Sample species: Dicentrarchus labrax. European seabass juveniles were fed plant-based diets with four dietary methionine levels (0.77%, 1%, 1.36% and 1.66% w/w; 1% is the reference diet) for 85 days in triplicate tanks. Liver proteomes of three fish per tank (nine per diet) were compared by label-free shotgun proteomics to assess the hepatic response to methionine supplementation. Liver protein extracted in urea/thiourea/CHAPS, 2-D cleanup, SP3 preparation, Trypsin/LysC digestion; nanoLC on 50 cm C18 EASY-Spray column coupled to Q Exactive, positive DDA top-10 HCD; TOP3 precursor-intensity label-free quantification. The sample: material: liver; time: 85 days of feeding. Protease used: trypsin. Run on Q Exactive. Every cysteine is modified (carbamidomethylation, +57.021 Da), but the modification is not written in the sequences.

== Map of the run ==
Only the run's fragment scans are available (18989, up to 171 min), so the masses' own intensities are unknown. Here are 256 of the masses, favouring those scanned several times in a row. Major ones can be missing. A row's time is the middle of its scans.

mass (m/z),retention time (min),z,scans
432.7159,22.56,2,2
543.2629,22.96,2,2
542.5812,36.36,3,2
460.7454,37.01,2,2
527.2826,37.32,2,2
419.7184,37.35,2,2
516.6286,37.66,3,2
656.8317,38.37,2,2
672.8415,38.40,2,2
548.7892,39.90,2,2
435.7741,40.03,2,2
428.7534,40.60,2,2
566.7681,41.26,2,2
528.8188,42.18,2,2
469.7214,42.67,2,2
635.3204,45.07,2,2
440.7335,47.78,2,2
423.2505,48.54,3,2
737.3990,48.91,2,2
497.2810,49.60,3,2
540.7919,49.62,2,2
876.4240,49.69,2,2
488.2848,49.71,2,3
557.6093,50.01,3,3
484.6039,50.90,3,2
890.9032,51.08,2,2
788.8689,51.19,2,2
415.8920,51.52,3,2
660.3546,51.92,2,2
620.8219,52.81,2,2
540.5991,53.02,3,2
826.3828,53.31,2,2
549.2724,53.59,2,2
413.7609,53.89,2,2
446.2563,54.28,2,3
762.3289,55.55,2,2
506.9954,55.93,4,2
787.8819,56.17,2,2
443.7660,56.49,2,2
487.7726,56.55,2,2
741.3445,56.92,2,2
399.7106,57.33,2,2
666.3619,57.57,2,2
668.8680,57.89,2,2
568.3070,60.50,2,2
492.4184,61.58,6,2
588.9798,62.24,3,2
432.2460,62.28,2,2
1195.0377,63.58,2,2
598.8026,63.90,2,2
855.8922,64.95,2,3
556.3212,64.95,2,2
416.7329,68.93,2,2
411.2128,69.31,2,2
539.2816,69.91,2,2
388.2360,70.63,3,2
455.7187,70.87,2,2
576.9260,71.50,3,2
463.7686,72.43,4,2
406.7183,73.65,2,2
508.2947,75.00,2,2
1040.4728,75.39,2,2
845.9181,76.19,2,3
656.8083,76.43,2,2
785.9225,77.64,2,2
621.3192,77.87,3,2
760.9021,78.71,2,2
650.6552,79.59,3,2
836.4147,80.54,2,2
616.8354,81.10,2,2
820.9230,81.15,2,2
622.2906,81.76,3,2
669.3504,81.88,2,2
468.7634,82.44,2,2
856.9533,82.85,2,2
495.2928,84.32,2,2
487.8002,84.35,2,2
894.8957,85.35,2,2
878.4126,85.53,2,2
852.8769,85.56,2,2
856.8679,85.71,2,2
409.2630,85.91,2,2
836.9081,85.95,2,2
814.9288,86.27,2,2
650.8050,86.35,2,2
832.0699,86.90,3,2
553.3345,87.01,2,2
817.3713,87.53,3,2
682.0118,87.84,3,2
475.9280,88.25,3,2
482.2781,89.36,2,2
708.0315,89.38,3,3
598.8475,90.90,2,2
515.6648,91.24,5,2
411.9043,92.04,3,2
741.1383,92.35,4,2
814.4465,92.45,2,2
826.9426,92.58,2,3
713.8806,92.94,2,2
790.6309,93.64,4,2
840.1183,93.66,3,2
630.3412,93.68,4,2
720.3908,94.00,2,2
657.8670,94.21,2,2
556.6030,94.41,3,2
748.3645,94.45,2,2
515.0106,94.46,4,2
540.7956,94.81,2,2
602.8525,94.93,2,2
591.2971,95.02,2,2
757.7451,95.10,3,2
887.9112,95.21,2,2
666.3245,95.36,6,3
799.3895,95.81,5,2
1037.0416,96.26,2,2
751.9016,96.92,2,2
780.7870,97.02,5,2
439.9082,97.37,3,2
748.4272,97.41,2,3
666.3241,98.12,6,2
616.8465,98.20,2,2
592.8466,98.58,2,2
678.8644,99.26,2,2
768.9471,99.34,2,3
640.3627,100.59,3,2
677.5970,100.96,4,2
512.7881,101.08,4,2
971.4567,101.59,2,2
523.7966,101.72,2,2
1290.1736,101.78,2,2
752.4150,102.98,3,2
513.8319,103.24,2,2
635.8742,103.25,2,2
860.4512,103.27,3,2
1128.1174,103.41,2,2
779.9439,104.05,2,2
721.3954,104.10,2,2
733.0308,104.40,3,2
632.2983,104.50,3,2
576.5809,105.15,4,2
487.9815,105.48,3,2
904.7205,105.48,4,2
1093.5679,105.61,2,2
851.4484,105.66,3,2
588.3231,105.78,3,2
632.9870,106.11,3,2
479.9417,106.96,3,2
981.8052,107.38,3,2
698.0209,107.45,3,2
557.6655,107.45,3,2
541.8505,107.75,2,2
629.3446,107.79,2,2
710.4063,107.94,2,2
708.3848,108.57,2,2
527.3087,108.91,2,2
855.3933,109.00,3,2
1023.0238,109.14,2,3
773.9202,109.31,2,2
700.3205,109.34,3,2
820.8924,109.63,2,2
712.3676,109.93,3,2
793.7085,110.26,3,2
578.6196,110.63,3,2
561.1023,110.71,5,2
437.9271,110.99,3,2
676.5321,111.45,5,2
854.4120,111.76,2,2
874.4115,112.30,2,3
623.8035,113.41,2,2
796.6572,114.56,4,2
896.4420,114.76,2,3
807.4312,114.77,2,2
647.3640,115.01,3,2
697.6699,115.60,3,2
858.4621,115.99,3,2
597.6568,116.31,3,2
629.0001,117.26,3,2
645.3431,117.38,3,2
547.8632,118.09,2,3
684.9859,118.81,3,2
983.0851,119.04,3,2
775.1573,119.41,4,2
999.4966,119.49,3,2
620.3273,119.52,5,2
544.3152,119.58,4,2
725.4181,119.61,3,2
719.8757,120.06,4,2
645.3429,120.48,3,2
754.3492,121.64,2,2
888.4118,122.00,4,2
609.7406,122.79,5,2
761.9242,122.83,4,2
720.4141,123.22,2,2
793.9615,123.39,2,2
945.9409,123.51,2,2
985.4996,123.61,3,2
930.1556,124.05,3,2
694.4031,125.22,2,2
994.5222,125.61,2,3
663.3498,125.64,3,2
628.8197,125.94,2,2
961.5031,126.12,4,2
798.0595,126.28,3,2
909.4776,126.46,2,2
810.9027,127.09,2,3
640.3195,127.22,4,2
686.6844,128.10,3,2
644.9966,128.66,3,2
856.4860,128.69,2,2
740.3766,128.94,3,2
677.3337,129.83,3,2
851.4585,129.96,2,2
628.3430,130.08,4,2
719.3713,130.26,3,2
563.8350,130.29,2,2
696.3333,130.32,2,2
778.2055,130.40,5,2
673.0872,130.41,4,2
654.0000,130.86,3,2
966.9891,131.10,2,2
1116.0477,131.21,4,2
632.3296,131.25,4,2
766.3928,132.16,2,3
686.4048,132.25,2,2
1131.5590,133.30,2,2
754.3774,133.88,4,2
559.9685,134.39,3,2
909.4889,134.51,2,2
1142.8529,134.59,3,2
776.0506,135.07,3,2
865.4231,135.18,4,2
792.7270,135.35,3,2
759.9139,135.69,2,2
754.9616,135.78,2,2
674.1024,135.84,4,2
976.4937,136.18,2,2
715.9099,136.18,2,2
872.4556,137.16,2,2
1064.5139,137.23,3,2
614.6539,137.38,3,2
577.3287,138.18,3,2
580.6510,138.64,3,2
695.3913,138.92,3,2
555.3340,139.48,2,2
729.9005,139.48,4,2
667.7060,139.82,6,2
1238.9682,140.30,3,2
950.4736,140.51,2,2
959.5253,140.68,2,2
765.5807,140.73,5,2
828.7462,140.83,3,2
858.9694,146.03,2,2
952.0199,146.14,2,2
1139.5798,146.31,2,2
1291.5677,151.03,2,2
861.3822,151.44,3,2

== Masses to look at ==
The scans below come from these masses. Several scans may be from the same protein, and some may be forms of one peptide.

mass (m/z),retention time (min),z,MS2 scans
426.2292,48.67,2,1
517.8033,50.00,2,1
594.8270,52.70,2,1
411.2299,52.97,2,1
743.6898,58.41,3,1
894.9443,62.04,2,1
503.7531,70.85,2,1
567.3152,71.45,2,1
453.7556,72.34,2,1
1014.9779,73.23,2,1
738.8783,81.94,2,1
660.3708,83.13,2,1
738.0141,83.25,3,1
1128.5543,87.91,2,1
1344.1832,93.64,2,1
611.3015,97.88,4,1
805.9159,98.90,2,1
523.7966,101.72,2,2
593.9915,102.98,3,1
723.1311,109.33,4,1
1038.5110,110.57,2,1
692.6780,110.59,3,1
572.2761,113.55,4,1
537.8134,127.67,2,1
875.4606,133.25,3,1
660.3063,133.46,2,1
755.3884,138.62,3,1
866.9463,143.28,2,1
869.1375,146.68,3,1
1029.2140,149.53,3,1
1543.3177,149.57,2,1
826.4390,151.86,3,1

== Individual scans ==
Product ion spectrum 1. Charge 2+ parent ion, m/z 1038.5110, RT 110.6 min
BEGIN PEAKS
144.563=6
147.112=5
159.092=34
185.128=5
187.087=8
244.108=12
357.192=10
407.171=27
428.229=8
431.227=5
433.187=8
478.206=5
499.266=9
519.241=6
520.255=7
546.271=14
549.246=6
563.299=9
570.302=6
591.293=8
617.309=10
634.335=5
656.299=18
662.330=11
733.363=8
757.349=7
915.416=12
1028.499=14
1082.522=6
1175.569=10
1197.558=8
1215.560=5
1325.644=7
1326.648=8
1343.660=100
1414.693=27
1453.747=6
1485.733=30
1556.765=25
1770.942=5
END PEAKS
Identified fragments: 147.112 y1; 519.241 y4; 656.299 y5; 757.349 y6; 915.416 y8; 1028.499 y9; 1175.569 y10; 1343.660 y12; 1414.693 y13; 1485.733 y14; 1556.765 y15; 407.171 b3; 520.255 b4; 591.293 b5; 662.330 b6; 733.363 b7; 1325.644 y12-H2O; 563.299 a5; 634.335 a6; 185.128 internal LA; 244.108 internal GW; 357.192 internal GWL; 428.229 internal GWLA; 159.092 imm W; 1326.648 y12-H2O M+1
Peptide: YGWLAAAPAFISATHQEDK - 0.99
From: 1,4-alpha-glucan branching enzyme (gbe1b, A0A8C4IFB1)

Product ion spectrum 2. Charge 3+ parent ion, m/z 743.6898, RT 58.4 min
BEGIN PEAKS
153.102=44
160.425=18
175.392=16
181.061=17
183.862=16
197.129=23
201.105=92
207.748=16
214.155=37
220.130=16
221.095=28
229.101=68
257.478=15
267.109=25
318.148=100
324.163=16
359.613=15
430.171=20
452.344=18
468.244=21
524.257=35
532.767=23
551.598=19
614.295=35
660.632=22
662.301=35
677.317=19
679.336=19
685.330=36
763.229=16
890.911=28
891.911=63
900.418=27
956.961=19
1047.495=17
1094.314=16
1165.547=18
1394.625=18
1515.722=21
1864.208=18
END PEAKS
Identified fragments: 221.095 y2; 318.148 y3; 1165.547 y10; 679.336 b5; 532.767 b9++; 614.295 b10++; 685.330 b12++; 524.257 b4-H2O; 662.301 b5-NH3; 1047.495 b9-NH3; 1515.722 b13-NH3; 890.911 b15-H2O++; 214.155 a2; 430.171 internal YHE
Peptide: QIYHHVTGQYAAYHELPMA - 0.90
From: Deoxyribose-phosphate aldolase (A0A8P4KMP5)

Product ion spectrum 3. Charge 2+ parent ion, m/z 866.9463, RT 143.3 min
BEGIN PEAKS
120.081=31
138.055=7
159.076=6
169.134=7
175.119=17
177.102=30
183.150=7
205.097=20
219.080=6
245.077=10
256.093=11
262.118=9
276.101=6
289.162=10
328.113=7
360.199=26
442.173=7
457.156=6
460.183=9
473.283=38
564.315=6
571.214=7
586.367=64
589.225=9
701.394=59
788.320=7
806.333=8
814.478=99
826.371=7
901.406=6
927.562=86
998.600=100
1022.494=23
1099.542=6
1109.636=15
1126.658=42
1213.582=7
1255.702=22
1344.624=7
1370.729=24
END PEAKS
Identified fragments: 175.119 y1; 289.162 y2; 360.199 y3; 473.283 y4; 586.367 y5; 701.394 y6; 814.478 y7; 927.562 y8; 998.600 y9; 1126.658 y10; 1255.702 y11; 1370.729 y12; 205.097 b2; 262.118 b3; 806.333 b8; 1109.636 y10-NH3; 460.183 b5-H2O; 589.225 b6-H2O; 788.320 b8-H2O; 901.406 b9-H2O; 177.102 a2; 159.076 internal GT; 245.077 internal DE; 120.081 imm F
Peptide: GFGTDEQAIIDILANR - 0.99
From: Annexin (anxa13, A0A8P4GHC2)

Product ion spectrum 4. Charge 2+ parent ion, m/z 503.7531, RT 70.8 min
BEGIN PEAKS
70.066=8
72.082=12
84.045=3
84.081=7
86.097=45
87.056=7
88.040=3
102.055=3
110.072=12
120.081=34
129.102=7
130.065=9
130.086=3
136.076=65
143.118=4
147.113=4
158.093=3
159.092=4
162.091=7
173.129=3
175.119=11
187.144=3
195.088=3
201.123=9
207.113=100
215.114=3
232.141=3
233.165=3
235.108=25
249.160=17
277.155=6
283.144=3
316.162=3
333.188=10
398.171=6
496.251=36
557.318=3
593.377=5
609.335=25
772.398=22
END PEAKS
Identified fragments: 175.119 y1; 232.141 y2; 333.188 y3; 496.251 y4; 609.335 y5; 772.398 y6; 235.108 b2; 398.171 b3; 158.093 y1-NH3; 215.114 y2-NH3; 316.162 y3-NH3; 207.113 a2; 249.160 internal YL-CO; 277.155 internal YL; 86.097 imm L/I; 120.081 imm F; 136.076 imm Y
Peptide: SFYLYTGR - 0.99
From: Tryptophan--tRNA ligase, cytoplasmic (wars1, A0A8C4DBT9)

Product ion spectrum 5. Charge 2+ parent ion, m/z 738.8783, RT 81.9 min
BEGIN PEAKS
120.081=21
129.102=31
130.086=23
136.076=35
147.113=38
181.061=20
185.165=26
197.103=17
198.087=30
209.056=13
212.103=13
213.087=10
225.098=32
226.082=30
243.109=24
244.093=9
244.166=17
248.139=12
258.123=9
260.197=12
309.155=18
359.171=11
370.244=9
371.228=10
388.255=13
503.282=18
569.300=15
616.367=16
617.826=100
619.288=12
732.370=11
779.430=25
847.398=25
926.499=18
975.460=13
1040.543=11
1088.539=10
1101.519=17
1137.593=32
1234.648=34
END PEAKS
Identified fragments: 147.113 y1; 260.197 y2; 388.255 y3; 503.282 y4; 616.367 y5; 779.430 y6; 926.499 y7; 1040.543 y8; 1137.593 y9; 569.300 y9++; 1234.648 y10; 617.826 y10++; 243.109 b2; 129.102 y1-H2O; 130.086 y1-NH3; 370.244 y3-H2O; 371.228 y3-NH3; 225.098 b2-H2O; 226.082 b2-NH3; 212.103 internal NP; 244.093 internal DQ; 309.155 internal NPP; 359.171 internal PNF; 619.288 internal PPNFY; 732.370 internal PPNFYI; 120.081 imm F; 136.076 imm Y
Peptide: QNPPNFYIDQIK - 0.99
From: VWFA domain-containing protein (col6a1, A0A8P4GLQ6)

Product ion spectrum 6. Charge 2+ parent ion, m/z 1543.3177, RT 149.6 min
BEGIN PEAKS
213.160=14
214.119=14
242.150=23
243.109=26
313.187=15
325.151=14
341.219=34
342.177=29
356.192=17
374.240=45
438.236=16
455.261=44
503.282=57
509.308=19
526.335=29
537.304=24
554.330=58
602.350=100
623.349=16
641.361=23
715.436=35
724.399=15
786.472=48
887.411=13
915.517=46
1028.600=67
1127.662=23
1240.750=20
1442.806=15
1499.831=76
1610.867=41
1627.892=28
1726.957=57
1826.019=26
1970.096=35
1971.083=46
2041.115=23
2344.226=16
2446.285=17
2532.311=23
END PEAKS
Identified fragments: 374.240 y3; 503.282 y4; 602.350 y5; 715.436 y6; 786.472 y7; 915.517 y8; 1028.600 y9; 1127.662 y10; 1240.750 y11; 1442.806 y13; 1499.831 y14; 1627.892 y15; 1726.957 y16; 1826.019 y17; 1970.096 y19; 2041.115 y20; 2344.226 y23; 2532.311 y25; 213.160 b2; 341.219 b3; 455.261 b4; 554.330 b5; 641.361 b6; 1610.867 y15-NH3; 438.236 b4-NH3; 537.304 b5-NH3; 623.349 b6-H2O; 724.399 b7-H2O; 526.335 a5; 214.119 internal NV; 242.150 internal LQ; 243.109 internal QN; 342.177 internal QNV; 356.192 internal LQN; 1971.083 y19 M+1
Peptide: VLQNVSTSTDAGSVVQGSDLVLEAIVENLK - 0.99
From: Hydroxyacyl-coenzyme A dehydrogenase, mitochondrial (hadh, A0A8C4ENF5)

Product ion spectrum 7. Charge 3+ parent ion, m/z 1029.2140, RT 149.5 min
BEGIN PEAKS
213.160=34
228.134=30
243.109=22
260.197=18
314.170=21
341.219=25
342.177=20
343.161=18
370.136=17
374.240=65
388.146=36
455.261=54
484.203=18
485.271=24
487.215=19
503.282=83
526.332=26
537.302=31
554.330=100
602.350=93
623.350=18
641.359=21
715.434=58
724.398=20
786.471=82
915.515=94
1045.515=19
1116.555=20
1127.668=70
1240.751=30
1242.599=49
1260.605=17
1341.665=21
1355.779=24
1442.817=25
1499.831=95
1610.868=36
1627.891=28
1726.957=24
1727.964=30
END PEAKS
The same neutral mass as scan 6, in a different charge state and at about the same time. Recurring here: that scan's y7, y8, y10, y11, y13, y14, y15 and y16.
Identified fragments: 260.197 y2; 374.240 y3; 503.282 y4; 602.350 y5; 715.434 y6; 786.471 y7; 915.515 y8; 1127.668 y10; 1240.751 y11; 1355.779 y12; 1442.817 y13; 1499.831 y14; 1627.891 y15; 1726.957 y16; 213.160 b2; 341.219 b3; 455.261 b4; 554.330 b5; 641.359 b6; 1045.515 b10; 1116.555 b11; 1260.605 b13; 485.271 y4-H2O; 1610.868 y15-NH3; 537.302 b5-NH3; 623.350 b6-H2O; 724.398 b7-H2O; 1242.599 b13-H2O; 1341.665 b14-H2O; 526.332 a5; 228.134 internal VQ; 243.109 internal QN; 314.170 internal LEA; 342.177 internal QNV; 343.161 internal VEN; 388.146 internal QGSD; 1727.964 y16 M+1
Peptide: VLQNVSTSTDAGSVVQGSDLVLEAIVENLK - 0.99
From: Hydroxyacyl-coenzyme A dehydrogenase, mitochondrial (hadh, A0A8C4ENF5)

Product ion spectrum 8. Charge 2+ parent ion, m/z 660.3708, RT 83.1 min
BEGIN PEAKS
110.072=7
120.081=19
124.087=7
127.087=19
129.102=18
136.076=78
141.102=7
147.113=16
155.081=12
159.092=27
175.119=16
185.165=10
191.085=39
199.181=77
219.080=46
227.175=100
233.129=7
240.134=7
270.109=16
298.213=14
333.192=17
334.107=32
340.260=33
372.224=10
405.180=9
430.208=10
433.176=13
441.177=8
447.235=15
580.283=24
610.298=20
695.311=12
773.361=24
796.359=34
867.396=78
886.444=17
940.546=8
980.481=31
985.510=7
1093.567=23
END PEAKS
Identified fragments: 175.119 y1; 580.283 y4; 695.311 y5; 796.359 y6; 867.396 y7; 980.481 y8; 1093.567 y9; 227.175 b2; 340.260 b3; 199.181 a2; 298.213 internal LIA; 136.076 imm Y
Peptide: LLLIATDQNYR - 0.99
From: VWFA domain-containing protein (col6a1, A0A8P4GLQ6)
Probable second peptide in the scan: M[+15.9949]ADVIYYNWK/2 at m/z 659.81, with 147.113 y1; 219.080 b2; 333.192 y2; 334.107 b3; 433.176 b4; 447.235 y3; 610.298 y4; 773.361 y5; 886.444 y6; 985.510 y7

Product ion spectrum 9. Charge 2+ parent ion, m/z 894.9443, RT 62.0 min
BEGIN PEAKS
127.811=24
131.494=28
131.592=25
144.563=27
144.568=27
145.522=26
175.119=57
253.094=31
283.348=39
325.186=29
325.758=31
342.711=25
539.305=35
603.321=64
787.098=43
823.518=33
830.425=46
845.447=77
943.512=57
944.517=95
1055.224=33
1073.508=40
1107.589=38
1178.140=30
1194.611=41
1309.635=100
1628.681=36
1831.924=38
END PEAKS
Identified fragments: 175.119 y1; 603.321 y5; 845.447 y7; 944.517 y8; 1107.589 y9; 1194.611 y10; 1309.635 y11; 325.186 b4-H2O; 253.094 internal HD
Peptide: LASAHDSYVEISNNLR - 0.99
From: Programmed cell death 6-interacting protein (pdcd6ip, A0A8P4KID1)

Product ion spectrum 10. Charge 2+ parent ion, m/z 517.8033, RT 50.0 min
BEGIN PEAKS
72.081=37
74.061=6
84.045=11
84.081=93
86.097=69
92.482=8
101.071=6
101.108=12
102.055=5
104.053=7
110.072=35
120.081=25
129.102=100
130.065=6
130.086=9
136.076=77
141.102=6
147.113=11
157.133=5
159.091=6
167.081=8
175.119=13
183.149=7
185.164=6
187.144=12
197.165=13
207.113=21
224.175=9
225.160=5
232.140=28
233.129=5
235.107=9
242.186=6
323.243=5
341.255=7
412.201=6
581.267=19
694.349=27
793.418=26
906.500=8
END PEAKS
Identified fragments: 175.119 y1; 232.140 y2; 581.267 y5; 694.349 y6; 793.418 y7; 906.500 y8; 242.186 b2; 341.255 b3; 224.175 b2-H2O; 225.160 b2-NH3; 323.243 b3-H2O; 101.108 a1; 72.081 imm V; 84.081 imm K-NH3; 86.097 imm L/I; 120.081 imm F
Peptide: KLVLFSDGR - 0.99
From: VWFA domain-containing protein (col6a1, A0A8P4GLQ6)

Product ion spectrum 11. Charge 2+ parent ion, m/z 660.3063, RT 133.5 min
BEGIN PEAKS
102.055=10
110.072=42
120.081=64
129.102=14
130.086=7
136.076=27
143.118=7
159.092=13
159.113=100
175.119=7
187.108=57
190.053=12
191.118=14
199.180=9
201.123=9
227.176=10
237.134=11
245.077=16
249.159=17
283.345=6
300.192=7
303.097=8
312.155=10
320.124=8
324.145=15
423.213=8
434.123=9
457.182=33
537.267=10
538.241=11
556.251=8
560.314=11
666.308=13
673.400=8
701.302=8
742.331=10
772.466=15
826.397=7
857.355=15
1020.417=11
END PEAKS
Identified fragments: 320.124 y2; 457.182 y3; 556.251 y4; 742.331 y5; 857.355 y6; 1020.417 y7; 187.108 b2; 300.192 b3; 538.241 y4-H2O; 159.113 a2; 237.134 internal VH; 324.145 internal HW; 423.213 internal WVH; 110.072 imm H; 136.076 imm Y; 159.092 imm W
Peptide: SVIYDWVHWD - 0.99
From: 1,4-alpha-glucan branching enzyme (gbe1b, A0A8C4IFB1)

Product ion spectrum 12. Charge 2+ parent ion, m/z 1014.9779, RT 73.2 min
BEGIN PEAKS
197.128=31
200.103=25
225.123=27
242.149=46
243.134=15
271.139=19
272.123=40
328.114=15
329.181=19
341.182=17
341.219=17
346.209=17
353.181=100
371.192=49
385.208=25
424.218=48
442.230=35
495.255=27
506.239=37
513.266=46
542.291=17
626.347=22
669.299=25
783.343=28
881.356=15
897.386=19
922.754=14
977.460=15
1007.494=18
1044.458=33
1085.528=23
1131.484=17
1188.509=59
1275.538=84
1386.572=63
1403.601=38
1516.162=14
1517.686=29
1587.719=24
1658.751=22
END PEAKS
Identified fragments: 346.209 y3; 506.239 y4; 669.299 y5; 783.343 y6; 897.386 y7; 1044.458 y8; 1131.484 y9; 1188.509 y10; 1275.538 y11; 1403.601 y12; 1587.719 y14; 1658.751 y15; 243.134 b2; 371.192 b3; 442.230 b4; 513.266 b5; 626.347 b6; 329.181 y3-NH3; 1386.572 y12-NH3; 225.123 b2-H2O; 353.181 b3-H2O; 424.218 b4-H2O; 495.255 b5-H2O; 200.103 internal QA; 242.149 internal LQ; 271.139 internal QAA
Peptide: ELQAALQSGSFNNYCQAK - 0.99
From: Protein transport protein Sec31A (SEC31A, E6ZHJ5)

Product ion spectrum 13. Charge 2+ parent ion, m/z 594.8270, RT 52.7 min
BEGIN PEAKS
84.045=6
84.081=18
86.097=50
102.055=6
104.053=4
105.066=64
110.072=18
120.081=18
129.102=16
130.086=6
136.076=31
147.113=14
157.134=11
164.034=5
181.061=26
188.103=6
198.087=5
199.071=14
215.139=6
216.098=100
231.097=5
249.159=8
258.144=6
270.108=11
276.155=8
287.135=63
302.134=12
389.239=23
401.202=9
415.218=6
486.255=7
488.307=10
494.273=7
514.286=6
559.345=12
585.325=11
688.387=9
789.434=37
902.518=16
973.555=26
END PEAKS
Identified fragments: 147.113 y1; 276.155 y2; 389.239 y3; 488.307 y4; 559.345 y5; 688.387 y6; 789.434 y7; 902.518 y8; 973.555 y9; 216.098 b2; 287.135 b3; 129.102 y1-H2O; 130.086 y1-NH3; 258.144 y2-H2O; 198.087 b2-H2O; 199.071 b2-NH3; 270.108 b3-NH3; 188.103 a2; 215.139 internal IT; 231.097 internal TE; 302.134 internal TEA; 401.202 internal TEAV; 415.218 internal AITE; 84.045 imm E-H2O; 84.081 imm K-NH3; 86.097 imm L/I; 102.055 imm E
Peptide: SQAITEAVLEK - 0.99
From: VWFA domain-containing protein (col6a1, A0A8P4GLQ6)

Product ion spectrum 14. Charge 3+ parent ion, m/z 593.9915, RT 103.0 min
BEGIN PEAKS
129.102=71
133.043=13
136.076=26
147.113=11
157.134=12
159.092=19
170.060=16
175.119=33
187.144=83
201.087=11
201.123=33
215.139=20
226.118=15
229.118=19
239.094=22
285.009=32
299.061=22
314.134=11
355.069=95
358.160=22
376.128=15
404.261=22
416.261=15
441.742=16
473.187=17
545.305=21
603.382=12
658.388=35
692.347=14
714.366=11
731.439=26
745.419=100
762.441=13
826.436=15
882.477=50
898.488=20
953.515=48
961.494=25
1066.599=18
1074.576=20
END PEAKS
Identified fragments: 175.119 y1; 416.261 y3; 545.305 y4; 658.388 y5; 745.419 y6; 882.477 y7; 441.742 y7++; 953.515 y8; 1066.599 y9; 826.436 y14++; 714.366 b6; 898.488 b8; 226.118 b2-H2O; 358.160 internal DLE; 473.187 internal DLED
Peptide: KDLEDLLAHSIELQR - 0.99
From: Utrophin (utrn, A0A8C4ESG3)

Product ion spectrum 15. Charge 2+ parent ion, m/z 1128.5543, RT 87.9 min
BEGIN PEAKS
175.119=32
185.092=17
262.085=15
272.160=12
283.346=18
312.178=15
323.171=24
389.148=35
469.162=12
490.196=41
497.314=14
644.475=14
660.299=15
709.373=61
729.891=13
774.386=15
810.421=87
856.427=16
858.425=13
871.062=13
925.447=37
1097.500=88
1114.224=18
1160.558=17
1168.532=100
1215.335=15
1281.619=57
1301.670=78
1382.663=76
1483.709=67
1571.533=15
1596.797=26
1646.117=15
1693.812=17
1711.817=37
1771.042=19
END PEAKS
Identified fragments: 175.119 y1; 312.178 y2; 709.373 y6; 810.421 y7; 925.447 y8; 1097.500 y10; 1168.532 y11; 1281.619 y12; 1382.663 y13; 1483.709 y14; 1596.797 y15; 1711.817 y16; 272.160 b3; 660.299 b6; 1693.812 y16-H2O; 185.092 internal PS; 262.085 internal TC; 389.148 internal CID; 490.196 internal TCID
Peptide: AVTCIDLTTLAGDDTPSNVHR - 0.99
From: Deoxyribose-phosphate aldolase (A0A8P4KMP5)

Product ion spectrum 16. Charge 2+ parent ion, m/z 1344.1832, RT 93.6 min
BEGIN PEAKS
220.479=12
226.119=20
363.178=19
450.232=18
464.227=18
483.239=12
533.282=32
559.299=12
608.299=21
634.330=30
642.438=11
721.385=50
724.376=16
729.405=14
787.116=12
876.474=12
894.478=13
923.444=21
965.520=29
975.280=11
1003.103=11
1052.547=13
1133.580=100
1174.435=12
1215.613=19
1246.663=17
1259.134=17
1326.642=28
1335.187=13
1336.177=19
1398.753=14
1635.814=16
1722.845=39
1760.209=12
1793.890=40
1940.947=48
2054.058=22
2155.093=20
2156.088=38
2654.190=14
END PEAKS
Identified fragments: 450.232 y4; 608.299 y6; 721.385 y7; 923.444 y9; 1133.580 y11; 1246.663 y12; 1635.814 y16; 1722.845 y17; 1793.890 y18; 1940.947 y19; 2054.058 y20; 2155.093 y21; 1259.134 y24++; 533.282 b5; 634.330 b6; 894.478 b8; 965.520 b9; 1052.547 b10; 729.405 b7-H2O; 876.474 b8-H2O; 1335.187 prec-H2O++; 226.119 internal PQ; 363.178 internal PQH; 464.227 internal PQHT; 724.376 internal PQHTIF; 2156.088 y21 M+1
Peptide: VAPQHTIFASNTSSLPISDIASSTSR - 0.99
From: Hydroxyacyl-coenzyme A dehydrogenase, mitochondrial (hadh, A0A8C4ENF5)

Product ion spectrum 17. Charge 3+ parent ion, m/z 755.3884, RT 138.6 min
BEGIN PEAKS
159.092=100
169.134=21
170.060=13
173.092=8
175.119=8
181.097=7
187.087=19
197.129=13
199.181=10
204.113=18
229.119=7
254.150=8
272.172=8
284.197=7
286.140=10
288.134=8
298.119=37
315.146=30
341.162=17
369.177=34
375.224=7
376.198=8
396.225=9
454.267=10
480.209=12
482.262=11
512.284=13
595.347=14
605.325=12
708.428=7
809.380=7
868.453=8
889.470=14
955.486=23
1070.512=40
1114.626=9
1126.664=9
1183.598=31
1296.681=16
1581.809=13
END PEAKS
Identified fragments: 375.224 y3; 512.284 y4; 868.453 y7; 955.486 y8; 1070.512 y9; 1183.598 y10; 1296.681 y11; 1581.809 y14; 889.470 y16++; 173.092 b2; 341.162 b3-H2O; 169.134 internal PV-CO; 197.129 internal PV; 229.119 internal DL; 254.150 internal PVG; 286.140 internal GDL; 288.134 internal TW; 315.146 internal WQ; 369.177 internal PVGD; 482.262 internal PVGDL; 595.347 internal PVGDLL; 159.092 imm W
Peptide: ATWQPVGDLLIDSLQDHIDK - 0.99
From: Utrophin (utrn, A0A8C4ESG3)

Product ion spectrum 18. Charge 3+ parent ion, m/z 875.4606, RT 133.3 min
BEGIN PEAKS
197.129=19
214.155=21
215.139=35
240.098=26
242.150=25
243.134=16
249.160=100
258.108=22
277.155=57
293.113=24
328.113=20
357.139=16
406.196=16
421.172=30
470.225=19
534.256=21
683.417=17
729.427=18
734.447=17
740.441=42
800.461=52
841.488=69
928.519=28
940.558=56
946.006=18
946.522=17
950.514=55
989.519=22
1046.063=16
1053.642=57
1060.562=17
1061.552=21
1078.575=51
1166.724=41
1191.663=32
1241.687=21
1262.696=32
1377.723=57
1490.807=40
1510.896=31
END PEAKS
Identified fragments: 734.447 y7; 950.514 y9; 1078.575 y10; 1191.663 y11; 1262.696 y12; 1377.723 y13; 1490.807 y14; 946.006 y18++; 989.519 y19++; 1046.063 y20++; 277.155 b2; 406.196 b3; 534.256 b4; 1060.562 y10-H2O; 1061.552 y10-NH3; 249.160 a2; 197.129 internal TL-H2O; 214.155 internal QL-CO; 215.139 internal TL; 240.098 internal EQ-H2O; 242.150 internal QL; 243.134 internal EI; 258.108 internal EQ; 293.113 internal YE; 421.172 internal YEQ
Peptide: IYEQLSGTEILDAIQSETSGTLKK - 0.99
From: Annexin (anxa13, A0A8P4GHC2)

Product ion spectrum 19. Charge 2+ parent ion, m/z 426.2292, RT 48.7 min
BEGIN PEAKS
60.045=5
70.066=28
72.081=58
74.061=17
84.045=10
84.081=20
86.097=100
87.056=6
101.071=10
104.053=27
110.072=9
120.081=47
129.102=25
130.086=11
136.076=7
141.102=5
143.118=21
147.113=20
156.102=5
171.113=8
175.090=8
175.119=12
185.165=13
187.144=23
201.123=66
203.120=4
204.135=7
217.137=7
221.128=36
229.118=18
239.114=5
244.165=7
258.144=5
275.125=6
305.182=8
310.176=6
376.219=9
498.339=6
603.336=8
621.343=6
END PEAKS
Identified fragments: 147.113 y1; 603.336 y5; 129.102 y1-H2O; 130.086 y1-NH3; 258.144 y2-H2O; 74.061 a1; 221.128 a2; 201.123 internal DI-CO; 229.118 internal DI; 72.081 imm V; 84.045 imm E-H2O; 84.081 imm K-NH3; 86.097 imm L/I; 120.081 imm F
Peptide: TFDIVEK - 0.50 / other - 0.50
From: RNA helicase (dhx58, A0A8C4NUI7), if the peptide is right

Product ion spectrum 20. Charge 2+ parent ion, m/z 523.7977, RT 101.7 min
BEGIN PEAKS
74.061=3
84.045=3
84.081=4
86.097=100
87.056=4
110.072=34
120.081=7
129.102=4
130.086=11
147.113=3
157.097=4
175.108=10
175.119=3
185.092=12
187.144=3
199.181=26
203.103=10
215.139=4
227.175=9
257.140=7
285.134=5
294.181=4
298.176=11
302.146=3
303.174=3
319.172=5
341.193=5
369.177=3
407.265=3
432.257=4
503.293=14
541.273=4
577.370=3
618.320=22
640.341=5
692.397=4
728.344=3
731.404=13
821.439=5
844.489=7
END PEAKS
Identified fragments: 175.119 y1; 319.172 y3; 432.257 y4; 503.293 y5; 618.320 y6; 731.404 y7; 844.489 y8; 203.103 b2; 302.146 y3-NH3; 185.092 b2-H2O; 298.176 b3-H2O; 74.061 a1; 175.108 a2; 187.144 internal TL-CO; 199.181 internal LL-CO; 215.139 internal TL; 227.175 internal LL; 86.097 imm L/I
Peptide: TTLLDAISGR - 0.99
From: ATP-binding cassette sub-family G member 5 (abcg5, A0A8C4I6M4)

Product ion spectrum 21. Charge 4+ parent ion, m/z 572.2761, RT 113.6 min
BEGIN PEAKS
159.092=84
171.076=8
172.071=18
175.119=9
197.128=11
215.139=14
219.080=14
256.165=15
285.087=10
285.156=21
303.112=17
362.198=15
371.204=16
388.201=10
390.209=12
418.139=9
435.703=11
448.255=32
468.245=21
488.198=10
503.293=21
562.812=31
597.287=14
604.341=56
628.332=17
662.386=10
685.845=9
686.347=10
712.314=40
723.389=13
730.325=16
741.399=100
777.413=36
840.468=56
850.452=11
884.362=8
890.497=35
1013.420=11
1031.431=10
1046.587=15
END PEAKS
Identified fragments: 175.119 y1; 390.209 y3; 503.293 y4; 604.341 y5; 741.399 y6; 371.204 y6++; 840.468 y7; 562.812 y10++; 628.332 y11++; 685.845 y12++; 730.325 b6; 1031.431 b8; 723.389 y6-H2O; 362.198 y6-H2O++; 468.245 b4-H2O; 597.287 b5-H2O; 712.314 b6-H2O; 1013.420 b8-H2O; 215.139 a2; 172.071 internal GN; 285.156 internal GNI; 303.112 internal MGN; 418.139 internal DMGN; 488.198 internal KDED; 159.092 imm W; 686.347 y12++ M+1
Peptide: ELKDEDWDMGNIVHTLTNR - 0.99
From: 1,4-alpha-glucan branching enzyme (gbe1b, A0A8C4IFB1)

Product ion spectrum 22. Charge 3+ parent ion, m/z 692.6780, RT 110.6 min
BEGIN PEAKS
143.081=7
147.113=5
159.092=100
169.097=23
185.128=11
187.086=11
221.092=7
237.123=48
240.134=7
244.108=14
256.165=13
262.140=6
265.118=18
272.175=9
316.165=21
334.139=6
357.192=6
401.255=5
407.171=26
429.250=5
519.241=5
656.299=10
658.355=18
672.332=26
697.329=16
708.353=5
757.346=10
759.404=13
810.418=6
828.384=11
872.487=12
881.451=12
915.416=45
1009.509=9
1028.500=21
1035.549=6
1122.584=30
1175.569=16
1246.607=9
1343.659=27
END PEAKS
The same neutral mass as scan 1, in a different charge state and at about the same time. Recurring here: that scan's y1, y4, y5, y6, y8, y9, y10 and y12.
Identified fragments: 147.113 y1; 262.140 y2; 519.241 y4; 656.299 y5; 757.346 y6; 828.384 y7; 915.416 y8; 1028.500 y9; 1175.569 y10; 1246.607 y11; 1343.659 y12; 672.332 y12++; 221.092 b2; 407.171 b3; 187.086 y3-H2O++; 143.081 internal AA; 169.097 internal AP; 185.128 internal LA; 240.134 internal AAP; 244.108 internal GW; 256.165 internal LAA; 316.165 internal PAF; 357.192 internal GWL; 429.250 internal PAFI; 159.092 imm W
Peptide: YGWLAAAPAFISATHQEDK - 0.99
From: 1,4-alpha-glucan branching enzyme (gbe1b, A0A8C4IFB1)

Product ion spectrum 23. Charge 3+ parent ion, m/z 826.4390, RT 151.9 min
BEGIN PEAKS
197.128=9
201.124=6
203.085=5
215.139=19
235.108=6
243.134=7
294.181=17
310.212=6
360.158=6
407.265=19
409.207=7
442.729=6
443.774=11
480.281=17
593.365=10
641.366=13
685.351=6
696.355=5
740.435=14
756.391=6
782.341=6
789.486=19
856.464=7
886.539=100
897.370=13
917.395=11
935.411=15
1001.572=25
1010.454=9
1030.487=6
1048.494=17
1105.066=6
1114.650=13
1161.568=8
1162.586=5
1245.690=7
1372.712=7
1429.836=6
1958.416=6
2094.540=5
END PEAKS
Identified fragments: 480.281 y4; 593.365 y5; 789.486 y7; 886.539 y8; 443.774 y8++; 1001.572 y9; 1114.650 y10; 243.134 b2; 215.139 a2; 197.128 internal PV; 235.108 internal SF; 294.181 internal PPV; 310.212 internal PVI; 407.265 internal PPVI; 409.207 internal DPPV; 641.366 internal PPVIYA
Peptide: ELAGSFENAILAM[+15.9949]LDPPVIYAVK - 0.90
From: Annexin (anxa13, A0A8P4GHC2)

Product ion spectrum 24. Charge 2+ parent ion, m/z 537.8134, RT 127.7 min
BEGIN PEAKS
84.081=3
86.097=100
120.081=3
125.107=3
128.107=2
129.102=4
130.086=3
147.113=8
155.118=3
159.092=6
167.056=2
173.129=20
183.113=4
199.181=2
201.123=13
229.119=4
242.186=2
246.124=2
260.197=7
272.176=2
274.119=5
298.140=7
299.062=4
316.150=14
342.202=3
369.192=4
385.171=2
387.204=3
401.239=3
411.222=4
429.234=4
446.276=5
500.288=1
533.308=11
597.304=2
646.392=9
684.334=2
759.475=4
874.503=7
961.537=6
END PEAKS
Identified fragments: 147.113 y1; 260.197 y2; 446.276 y3; 533.308 y4; 646.392 y5; 759.475 y6; 874.503 y7; 961.537 y8; 201.123 b2; 316.150 b3; 429.234 b4; 129.102 y1-H2O; 130.086 y1-NH3; 242.186 y2-H2O; 183.113 b2-H2O; 298.140 b3-H2O; 411.222 b4-H2O; 173.129 a2; 401.239 a4; 229.119 internal DL; 246.124 internal SW-CO; 274.119 internal SW; 342.202 internal DLL; 369.192 internal LSW-H2O; 387.204 internal LSW; 500.288 internal LLSW; 84.081 imm K-NH3; 86.097 imm L/I; 159.092 imm W
Peptide: LSDLLSWIK - 0.99
From: Utrophin (utrn, A0A8C4ESG3)

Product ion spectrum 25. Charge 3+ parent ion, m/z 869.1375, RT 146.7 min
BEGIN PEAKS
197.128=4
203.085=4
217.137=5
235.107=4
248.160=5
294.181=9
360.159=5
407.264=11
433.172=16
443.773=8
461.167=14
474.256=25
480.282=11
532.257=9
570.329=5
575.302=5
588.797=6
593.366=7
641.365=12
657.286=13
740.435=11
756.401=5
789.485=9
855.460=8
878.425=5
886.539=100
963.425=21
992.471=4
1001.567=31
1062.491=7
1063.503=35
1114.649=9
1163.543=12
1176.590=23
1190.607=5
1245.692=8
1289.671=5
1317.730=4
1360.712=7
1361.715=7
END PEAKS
Relative to scan 23, this peptide measures about 128.10 Da heavier. Recurring here: scan 23's y4, y5, y7, y8, y8++, y9 and y10.
Identified fragments: 480.282 y4; 593.366 y5; 789.485 y7; 886.539 y8; 443.773 y8++; 1001.567 y9; 1114.649 y10; 294.181 internal PPV; 407.264 internal PPVI; 570.329 internal PPVIY; 641.365 internal PPVIYA
Peptide: KELAGSFENAILAM[+15.9949]LDPPVIYAVK - 0.90
From: Annexin (anxa13, A0A8P4GHC2)

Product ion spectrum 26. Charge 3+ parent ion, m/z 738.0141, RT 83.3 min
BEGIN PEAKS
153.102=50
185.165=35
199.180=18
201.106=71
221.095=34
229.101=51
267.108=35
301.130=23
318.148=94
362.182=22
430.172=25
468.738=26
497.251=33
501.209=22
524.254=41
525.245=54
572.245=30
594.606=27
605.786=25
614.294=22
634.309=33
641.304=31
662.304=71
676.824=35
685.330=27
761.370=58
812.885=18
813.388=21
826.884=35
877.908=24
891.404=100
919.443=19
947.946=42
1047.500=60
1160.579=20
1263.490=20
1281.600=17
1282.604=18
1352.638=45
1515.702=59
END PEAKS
Relative to scan 2, this peptide measures about 17.03 Da lighter. Recurring here: scan 2's y2 and y3. Shifted by that mass, divided by the ion's charge: scan 2's b5 to 662.304, b9++ to 524.254, b10++ to 605.786, b12++ to 676.824.
Identified fragments: 221.095 y2; 318.148 y3; 525.245 b4; 662.304 b5; 761.370 b6; 919.443 b8; 1047.500 b9; 524.254 b9++; 605.786 b10++; 1281.600 b11; 641.304 b11++; 1352.638 b12; 676.824 b12++; 1515.702 b13; 826.884 b14++; 891.404 b15++; 947.946 b16++; 497.251 a4; 634.309 a5; 201.106 internal PM-CO; 229.101 internal PM; 267.108 internal HE; 301.130 internal YH; 430.172 internal YHE; 501.209 internal AYHE; 1282.604 b11 M+1
Peptide: [-17.0265]-QIYHHVTGQYAAYHELPMA - 0.99
From: Deoxyribose-phosphate aldolase (A0A8P4KMP5)

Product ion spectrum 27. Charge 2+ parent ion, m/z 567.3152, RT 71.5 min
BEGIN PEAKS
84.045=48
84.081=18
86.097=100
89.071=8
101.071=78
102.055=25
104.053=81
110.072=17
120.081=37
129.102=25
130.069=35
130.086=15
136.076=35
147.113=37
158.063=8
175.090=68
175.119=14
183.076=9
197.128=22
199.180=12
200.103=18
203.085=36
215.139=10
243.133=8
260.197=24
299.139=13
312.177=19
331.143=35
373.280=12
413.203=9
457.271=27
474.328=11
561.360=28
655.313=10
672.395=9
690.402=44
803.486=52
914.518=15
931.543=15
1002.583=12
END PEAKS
Identified fragments: 147.113 y1; 260.197 y2; 373.280 y3; 474.328 y4; 561.360 y5; 690.402 y6; 803.486 y7; 931.543 y8; 1002.583 y9; 203.085 b2; 331.143 b3; 129.102 y1-H2O; 130.086 y1-NH3; 672.395 y6-H2O; 914.518 y8-NH3; 457.271 y8-H2O++; 175.090 a2; 197.128 internal TL-H2O; 200.103 internal AQ; 215.139 internal TL; 243.133 internal LE; 84.045 imm E-H2O; 84.081 imm K-NH3; 86.097 imm L/I; 101.071 imm Q; 102.055 imm E; 104.053 imm M
Peptide: MAQLESTLLK - 0.99
From: RNA helicase (dhx58, A0A8C4NUI7)

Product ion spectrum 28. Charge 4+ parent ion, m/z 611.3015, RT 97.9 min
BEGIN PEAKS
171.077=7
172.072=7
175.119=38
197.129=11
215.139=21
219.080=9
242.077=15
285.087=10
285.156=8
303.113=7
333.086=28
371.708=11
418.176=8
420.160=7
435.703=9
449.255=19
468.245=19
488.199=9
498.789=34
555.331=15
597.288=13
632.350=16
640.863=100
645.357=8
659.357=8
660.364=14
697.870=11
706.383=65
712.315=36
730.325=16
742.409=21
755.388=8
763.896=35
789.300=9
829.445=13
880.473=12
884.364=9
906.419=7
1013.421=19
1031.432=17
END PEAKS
Against scan 21, the neutral mass is about 156.10 Da heavier. Shared peaks include that scan's b6, b8 and y1. Shifted by that mass, divided by the ion's charge: scan 21's y6++ to 449.255 (y7++ here), y10++ to 640.863 (y11++ here), y11++ to 706.383 (y12++ here), y12++ to 763.896 (y13++ here).
Identified fragments: 175.119 y1; 449.255 y7++; 498.789 y8++; 555.331 y9++; 640.863 y11++; 706.383 y12++; 763.896 y13++; 730.325 b6; 1031.432 b8; 880.473 y7-NH3; 632.350 y11-NH3++; 697.870 y12-NH3++; 755.388 y13-NH3++; 468.245 b4-H2O; 597.288 b5-H2O; 712.315 b6-H2O; 1013.421 b8-H2O; 215.139 a2; 172.072 internal GN; 285.156 internal GNI; 303.113 internal MGN; 488.199 internal KDED
Peptide: ELKDEDWDMGNIVHTLTNRR - 0.90
From: 1,4-alpha-glucan branching enzyme (gbe1b, A0A8C4IFB1)

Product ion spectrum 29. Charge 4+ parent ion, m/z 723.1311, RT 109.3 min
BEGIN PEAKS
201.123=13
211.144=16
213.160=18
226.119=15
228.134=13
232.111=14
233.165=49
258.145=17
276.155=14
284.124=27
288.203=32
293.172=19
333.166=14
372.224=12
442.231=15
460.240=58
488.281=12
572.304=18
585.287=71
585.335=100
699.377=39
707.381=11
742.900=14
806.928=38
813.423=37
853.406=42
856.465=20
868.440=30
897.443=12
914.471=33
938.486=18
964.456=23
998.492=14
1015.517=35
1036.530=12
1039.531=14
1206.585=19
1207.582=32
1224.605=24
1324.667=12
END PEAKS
Identified fragments: 288.203 y2; 488.281 y4; 585.335 y5; 293.172 y5++; 699.377 y6; 813.423 y7; 914.471 y8; 1015.517 y9; 707.381 b12++; 742.900 b13++; 806.928 b14++; 856.465 b15++; 897.443 y8-NH3; 998.492 y9-NH3; 233.165 a2; 201.123 internal LS; 211.144 internal PL; 228.134 internal QV; 442.231 internal ELAQ
Peptide: FIKPLSNAYHELAQVYTTNNPAELR - 0.90
From: COP9 signalosome complex subunit 3 (cops3, A0A8P4K8U9)

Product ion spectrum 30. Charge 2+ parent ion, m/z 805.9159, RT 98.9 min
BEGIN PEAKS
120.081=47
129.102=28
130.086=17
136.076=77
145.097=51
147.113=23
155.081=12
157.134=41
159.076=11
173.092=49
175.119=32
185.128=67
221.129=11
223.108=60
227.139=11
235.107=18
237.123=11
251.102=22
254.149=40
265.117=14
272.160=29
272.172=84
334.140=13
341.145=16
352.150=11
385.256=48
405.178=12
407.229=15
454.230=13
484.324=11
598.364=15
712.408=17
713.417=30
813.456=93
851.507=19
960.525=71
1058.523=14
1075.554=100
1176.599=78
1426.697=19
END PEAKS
Identified fragments: 175.119 y1; 272.172 y2; 385.256 y3; 484.324 y4; 598.364 y5; 712.408 y6; 813.456 y7; 407.229 y7++; 960.525 y8; 1075.554 y9; 1176.599 y10; 1426.697 y12; 185.128 b2; 272.160 b3; 1058.523 y9-NH3; 254.149 b3-H2O; 157.134 a2; 159.076 internal AS; 223.108 internal SY-CO; 237.123 internal YT-CO; 251.102 internal SY; 265.117 internal YT; 334.140 internal SYT-H2O; 352.150 internal SYT; 120.081 imm F; 136.076 imm Y
Peptide: IASYTN[+0.9840]FTNNVLPR - 0.99
From: 1,4-alpha-glucan branching enzyme (gbe1b, A0A8C4IFB1)

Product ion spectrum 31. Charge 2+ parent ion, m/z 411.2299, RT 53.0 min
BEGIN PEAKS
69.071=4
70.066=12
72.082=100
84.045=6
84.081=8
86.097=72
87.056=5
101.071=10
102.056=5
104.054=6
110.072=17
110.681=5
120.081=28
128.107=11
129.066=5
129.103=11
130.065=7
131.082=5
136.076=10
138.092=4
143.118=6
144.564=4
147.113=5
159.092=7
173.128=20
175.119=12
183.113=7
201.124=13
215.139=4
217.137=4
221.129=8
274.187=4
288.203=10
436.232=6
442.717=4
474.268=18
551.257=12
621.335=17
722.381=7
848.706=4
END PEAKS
Identified fragments: 175.119 y1; 288.203 y2; 474.268 y4; 621.335 y5; 722.381 y6; 201.124 b2; 183.113 b2-H2O; 173.128 a2; 72.082 imm V; 84.045 imm E-H2O; 86.097 imm L/I; 102.056 imm E; 120.081 imm F
Peptide: VTFGELR - 0.98
From: Acetoacetyl-CoA synthetase (aacs, A0A8C4HZ94)

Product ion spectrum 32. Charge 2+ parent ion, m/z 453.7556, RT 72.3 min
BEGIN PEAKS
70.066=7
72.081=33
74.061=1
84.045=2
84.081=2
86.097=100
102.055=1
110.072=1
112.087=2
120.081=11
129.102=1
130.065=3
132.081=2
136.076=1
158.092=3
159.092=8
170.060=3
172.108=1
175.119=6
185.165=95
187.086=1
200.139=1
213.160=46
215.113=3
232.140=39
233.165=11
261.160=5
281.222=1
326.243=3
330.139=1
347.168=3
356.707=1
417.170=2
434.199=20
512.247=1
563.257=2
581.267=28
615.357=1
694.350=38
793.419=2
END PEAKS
Against scan 10, the neutral mass is about 128.10 Da lighter. Shared peaks include scan 10's y1, y2, y5, y6 and y7. Moved by the same mass: that scan's b3 to 213.160 (b2 here).
Identified fragments: 175.119 y1; 232.140 y2; 347.168 y3; 434.199 y4; 581.267 y5; 694.350 y6; 793.419 y7; 213.160 b2; 326.243 b3; 158.092 y1-NH3; 215.113 y2-NH3; 330.139 y3-NH3; 417.170 y4-NH3; 563.257 y5-H2O; 185.165 a2; 233.165 internal LF-CO; 261.160 internal LF; 72.081 imm V; 86.097 imm L/I; 112.087 imm R-NH3; 120.081 imm F
Peptide: LVLFSDGR - 0.99
From: VWFA domain-containing protein (col6a1, A0A8P4GLQ6)

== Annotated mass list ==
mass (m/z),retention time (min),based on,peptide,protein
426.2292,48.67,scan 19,TFDIVEK (uncertain),"dhx58, if the peptide is right"
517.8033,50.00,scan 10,KLVLFSDGR,col6a1
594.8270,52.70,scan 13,SQAITEAVLEK,col6a1
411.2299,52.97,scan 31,VTFGELR,aacs
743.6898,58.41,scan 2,QIYHHVTGQYAAYHELPMA,Deoxyribose-phosphate aldolase (A0A8P4KMP5)
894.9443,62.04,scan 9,LASAHDSYVEISNNLR,pdcd6ip
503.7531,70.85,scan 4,SFYLYTGR,wars1
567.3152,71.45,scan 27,MAQLESTLLK,dhx58
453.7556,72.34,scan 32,LVLFSDGR,col6a1
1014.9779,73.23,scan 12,ELQAALQSGSFNNYCQAK,SEC31A
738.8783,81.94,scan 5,QNPPNFYIDQIK,col6a1
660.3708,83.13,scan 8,LLLIATDQNYR,col6a1
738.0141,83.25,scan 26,[-17.0265]-QIYHHVTGQYAAYHELPMA,Deoxyribose-phosphate aldolase (A0A8P4KMP5)
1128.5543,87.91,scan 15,AVTCIDLTTLAGDDTPSNVHR,Deoxyribose-phosphate aldolase (A0A8P4KMP5)
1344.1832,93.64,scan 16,VAPQHTIFASNTSSLPISDIASSTSR,hadh
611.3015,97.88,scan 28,ELKDEDWDMGNIVHTLTNRR,gbe1b
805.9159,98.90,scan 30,IASYTN[+0.9840]FTNNVLPR,gbe1b
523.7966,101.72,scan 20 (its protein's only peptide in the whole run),TTLLDAISGR,abcg5 (rests on one peptide)
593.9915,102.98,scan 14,KDLEDLLAHSIELQR,utrn
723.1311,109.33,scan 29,FIKPLSNAYHELAQVYTTNNPAELR,cops3
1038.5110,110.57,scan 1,YGWLAAAPAFISATHQEDK,gbe1b
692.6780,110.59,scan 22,YGWLAAAPAFISATHQEDK,gbe1b
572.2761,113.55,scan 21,ELKDEDWDMGNIVHTLTNR,gbe1b
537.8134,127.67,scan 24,LSDLLSWIK,utrn
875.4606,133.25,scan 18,IYEQLSGTEILDAIQSETSGTLKK,anxa13
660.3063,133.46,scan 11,SVIYDWVHWD,gbe1b
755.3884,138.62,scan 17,ATWQPVGDLLIDSLQDHIDK,utrn
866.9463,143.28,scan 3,GFGTDEQAIIDILANR,anxa13
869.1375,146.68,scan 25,KELAGSFENAILAM[+15.9949]LDPPVIYAVK,anxa13
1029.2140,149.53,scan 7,VLQNVSTSTDAGSVVQGSDLVLEAIVENLK,hadh
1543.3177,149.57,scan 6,VLQNVSTSTDAGSVVQGSDLVLEAIVENLK,hadh
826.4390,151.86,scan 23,ELAGSFENAILAM[+15.9949]LDPPVIYAVK,anxa13

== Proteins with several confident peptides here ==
- Scans 1, 11, 21, 22, 28 and 30: 5 peptides of 1,4-alpha-glucan branching enzyme (gbe1b, A0A8C4IFB1). These scans cover residues 155-164, 198-211, 434-453 and 579-597 of its 689 residues.
- Scans 2, 15 and 26: 2 peptides of Deoxyribose-phosphate aldolase (A0A8P4KMP5). These scans cover residues 69-89 and 319-337 of its 337 residues.
- Scans 3, 18, 23 and 25: 4 peptides of Annexin (anxa13, A0A8P4GHC2). These scans cover residues 81-96, 122-145 and 263-286 of its 368 residues.
- Scans 5, 8, 10, 13 and 32: 5 peptides of VWFA domain-containing protein (col6a1, A0A8P4GLQ6). These scans cover residues 48-59, 196-206 and 920-939 of its 1009 residues.
- Scans 6, 7 and 16: 2 peptides of Hydroxyacyl-coenzyme A dehydrogenase, mitochondrial (hadh, A0A8C4ENF5). These scans cover residues 91-120 and 132-157 of its 314 residues.
- Scans 14, 17 and 24: 3 peptides of Utrophin (utrn, A0A8C4ESG3). These scans cover residues 706-714, 2261-2275 and 2842-2861 of its 3546 residues.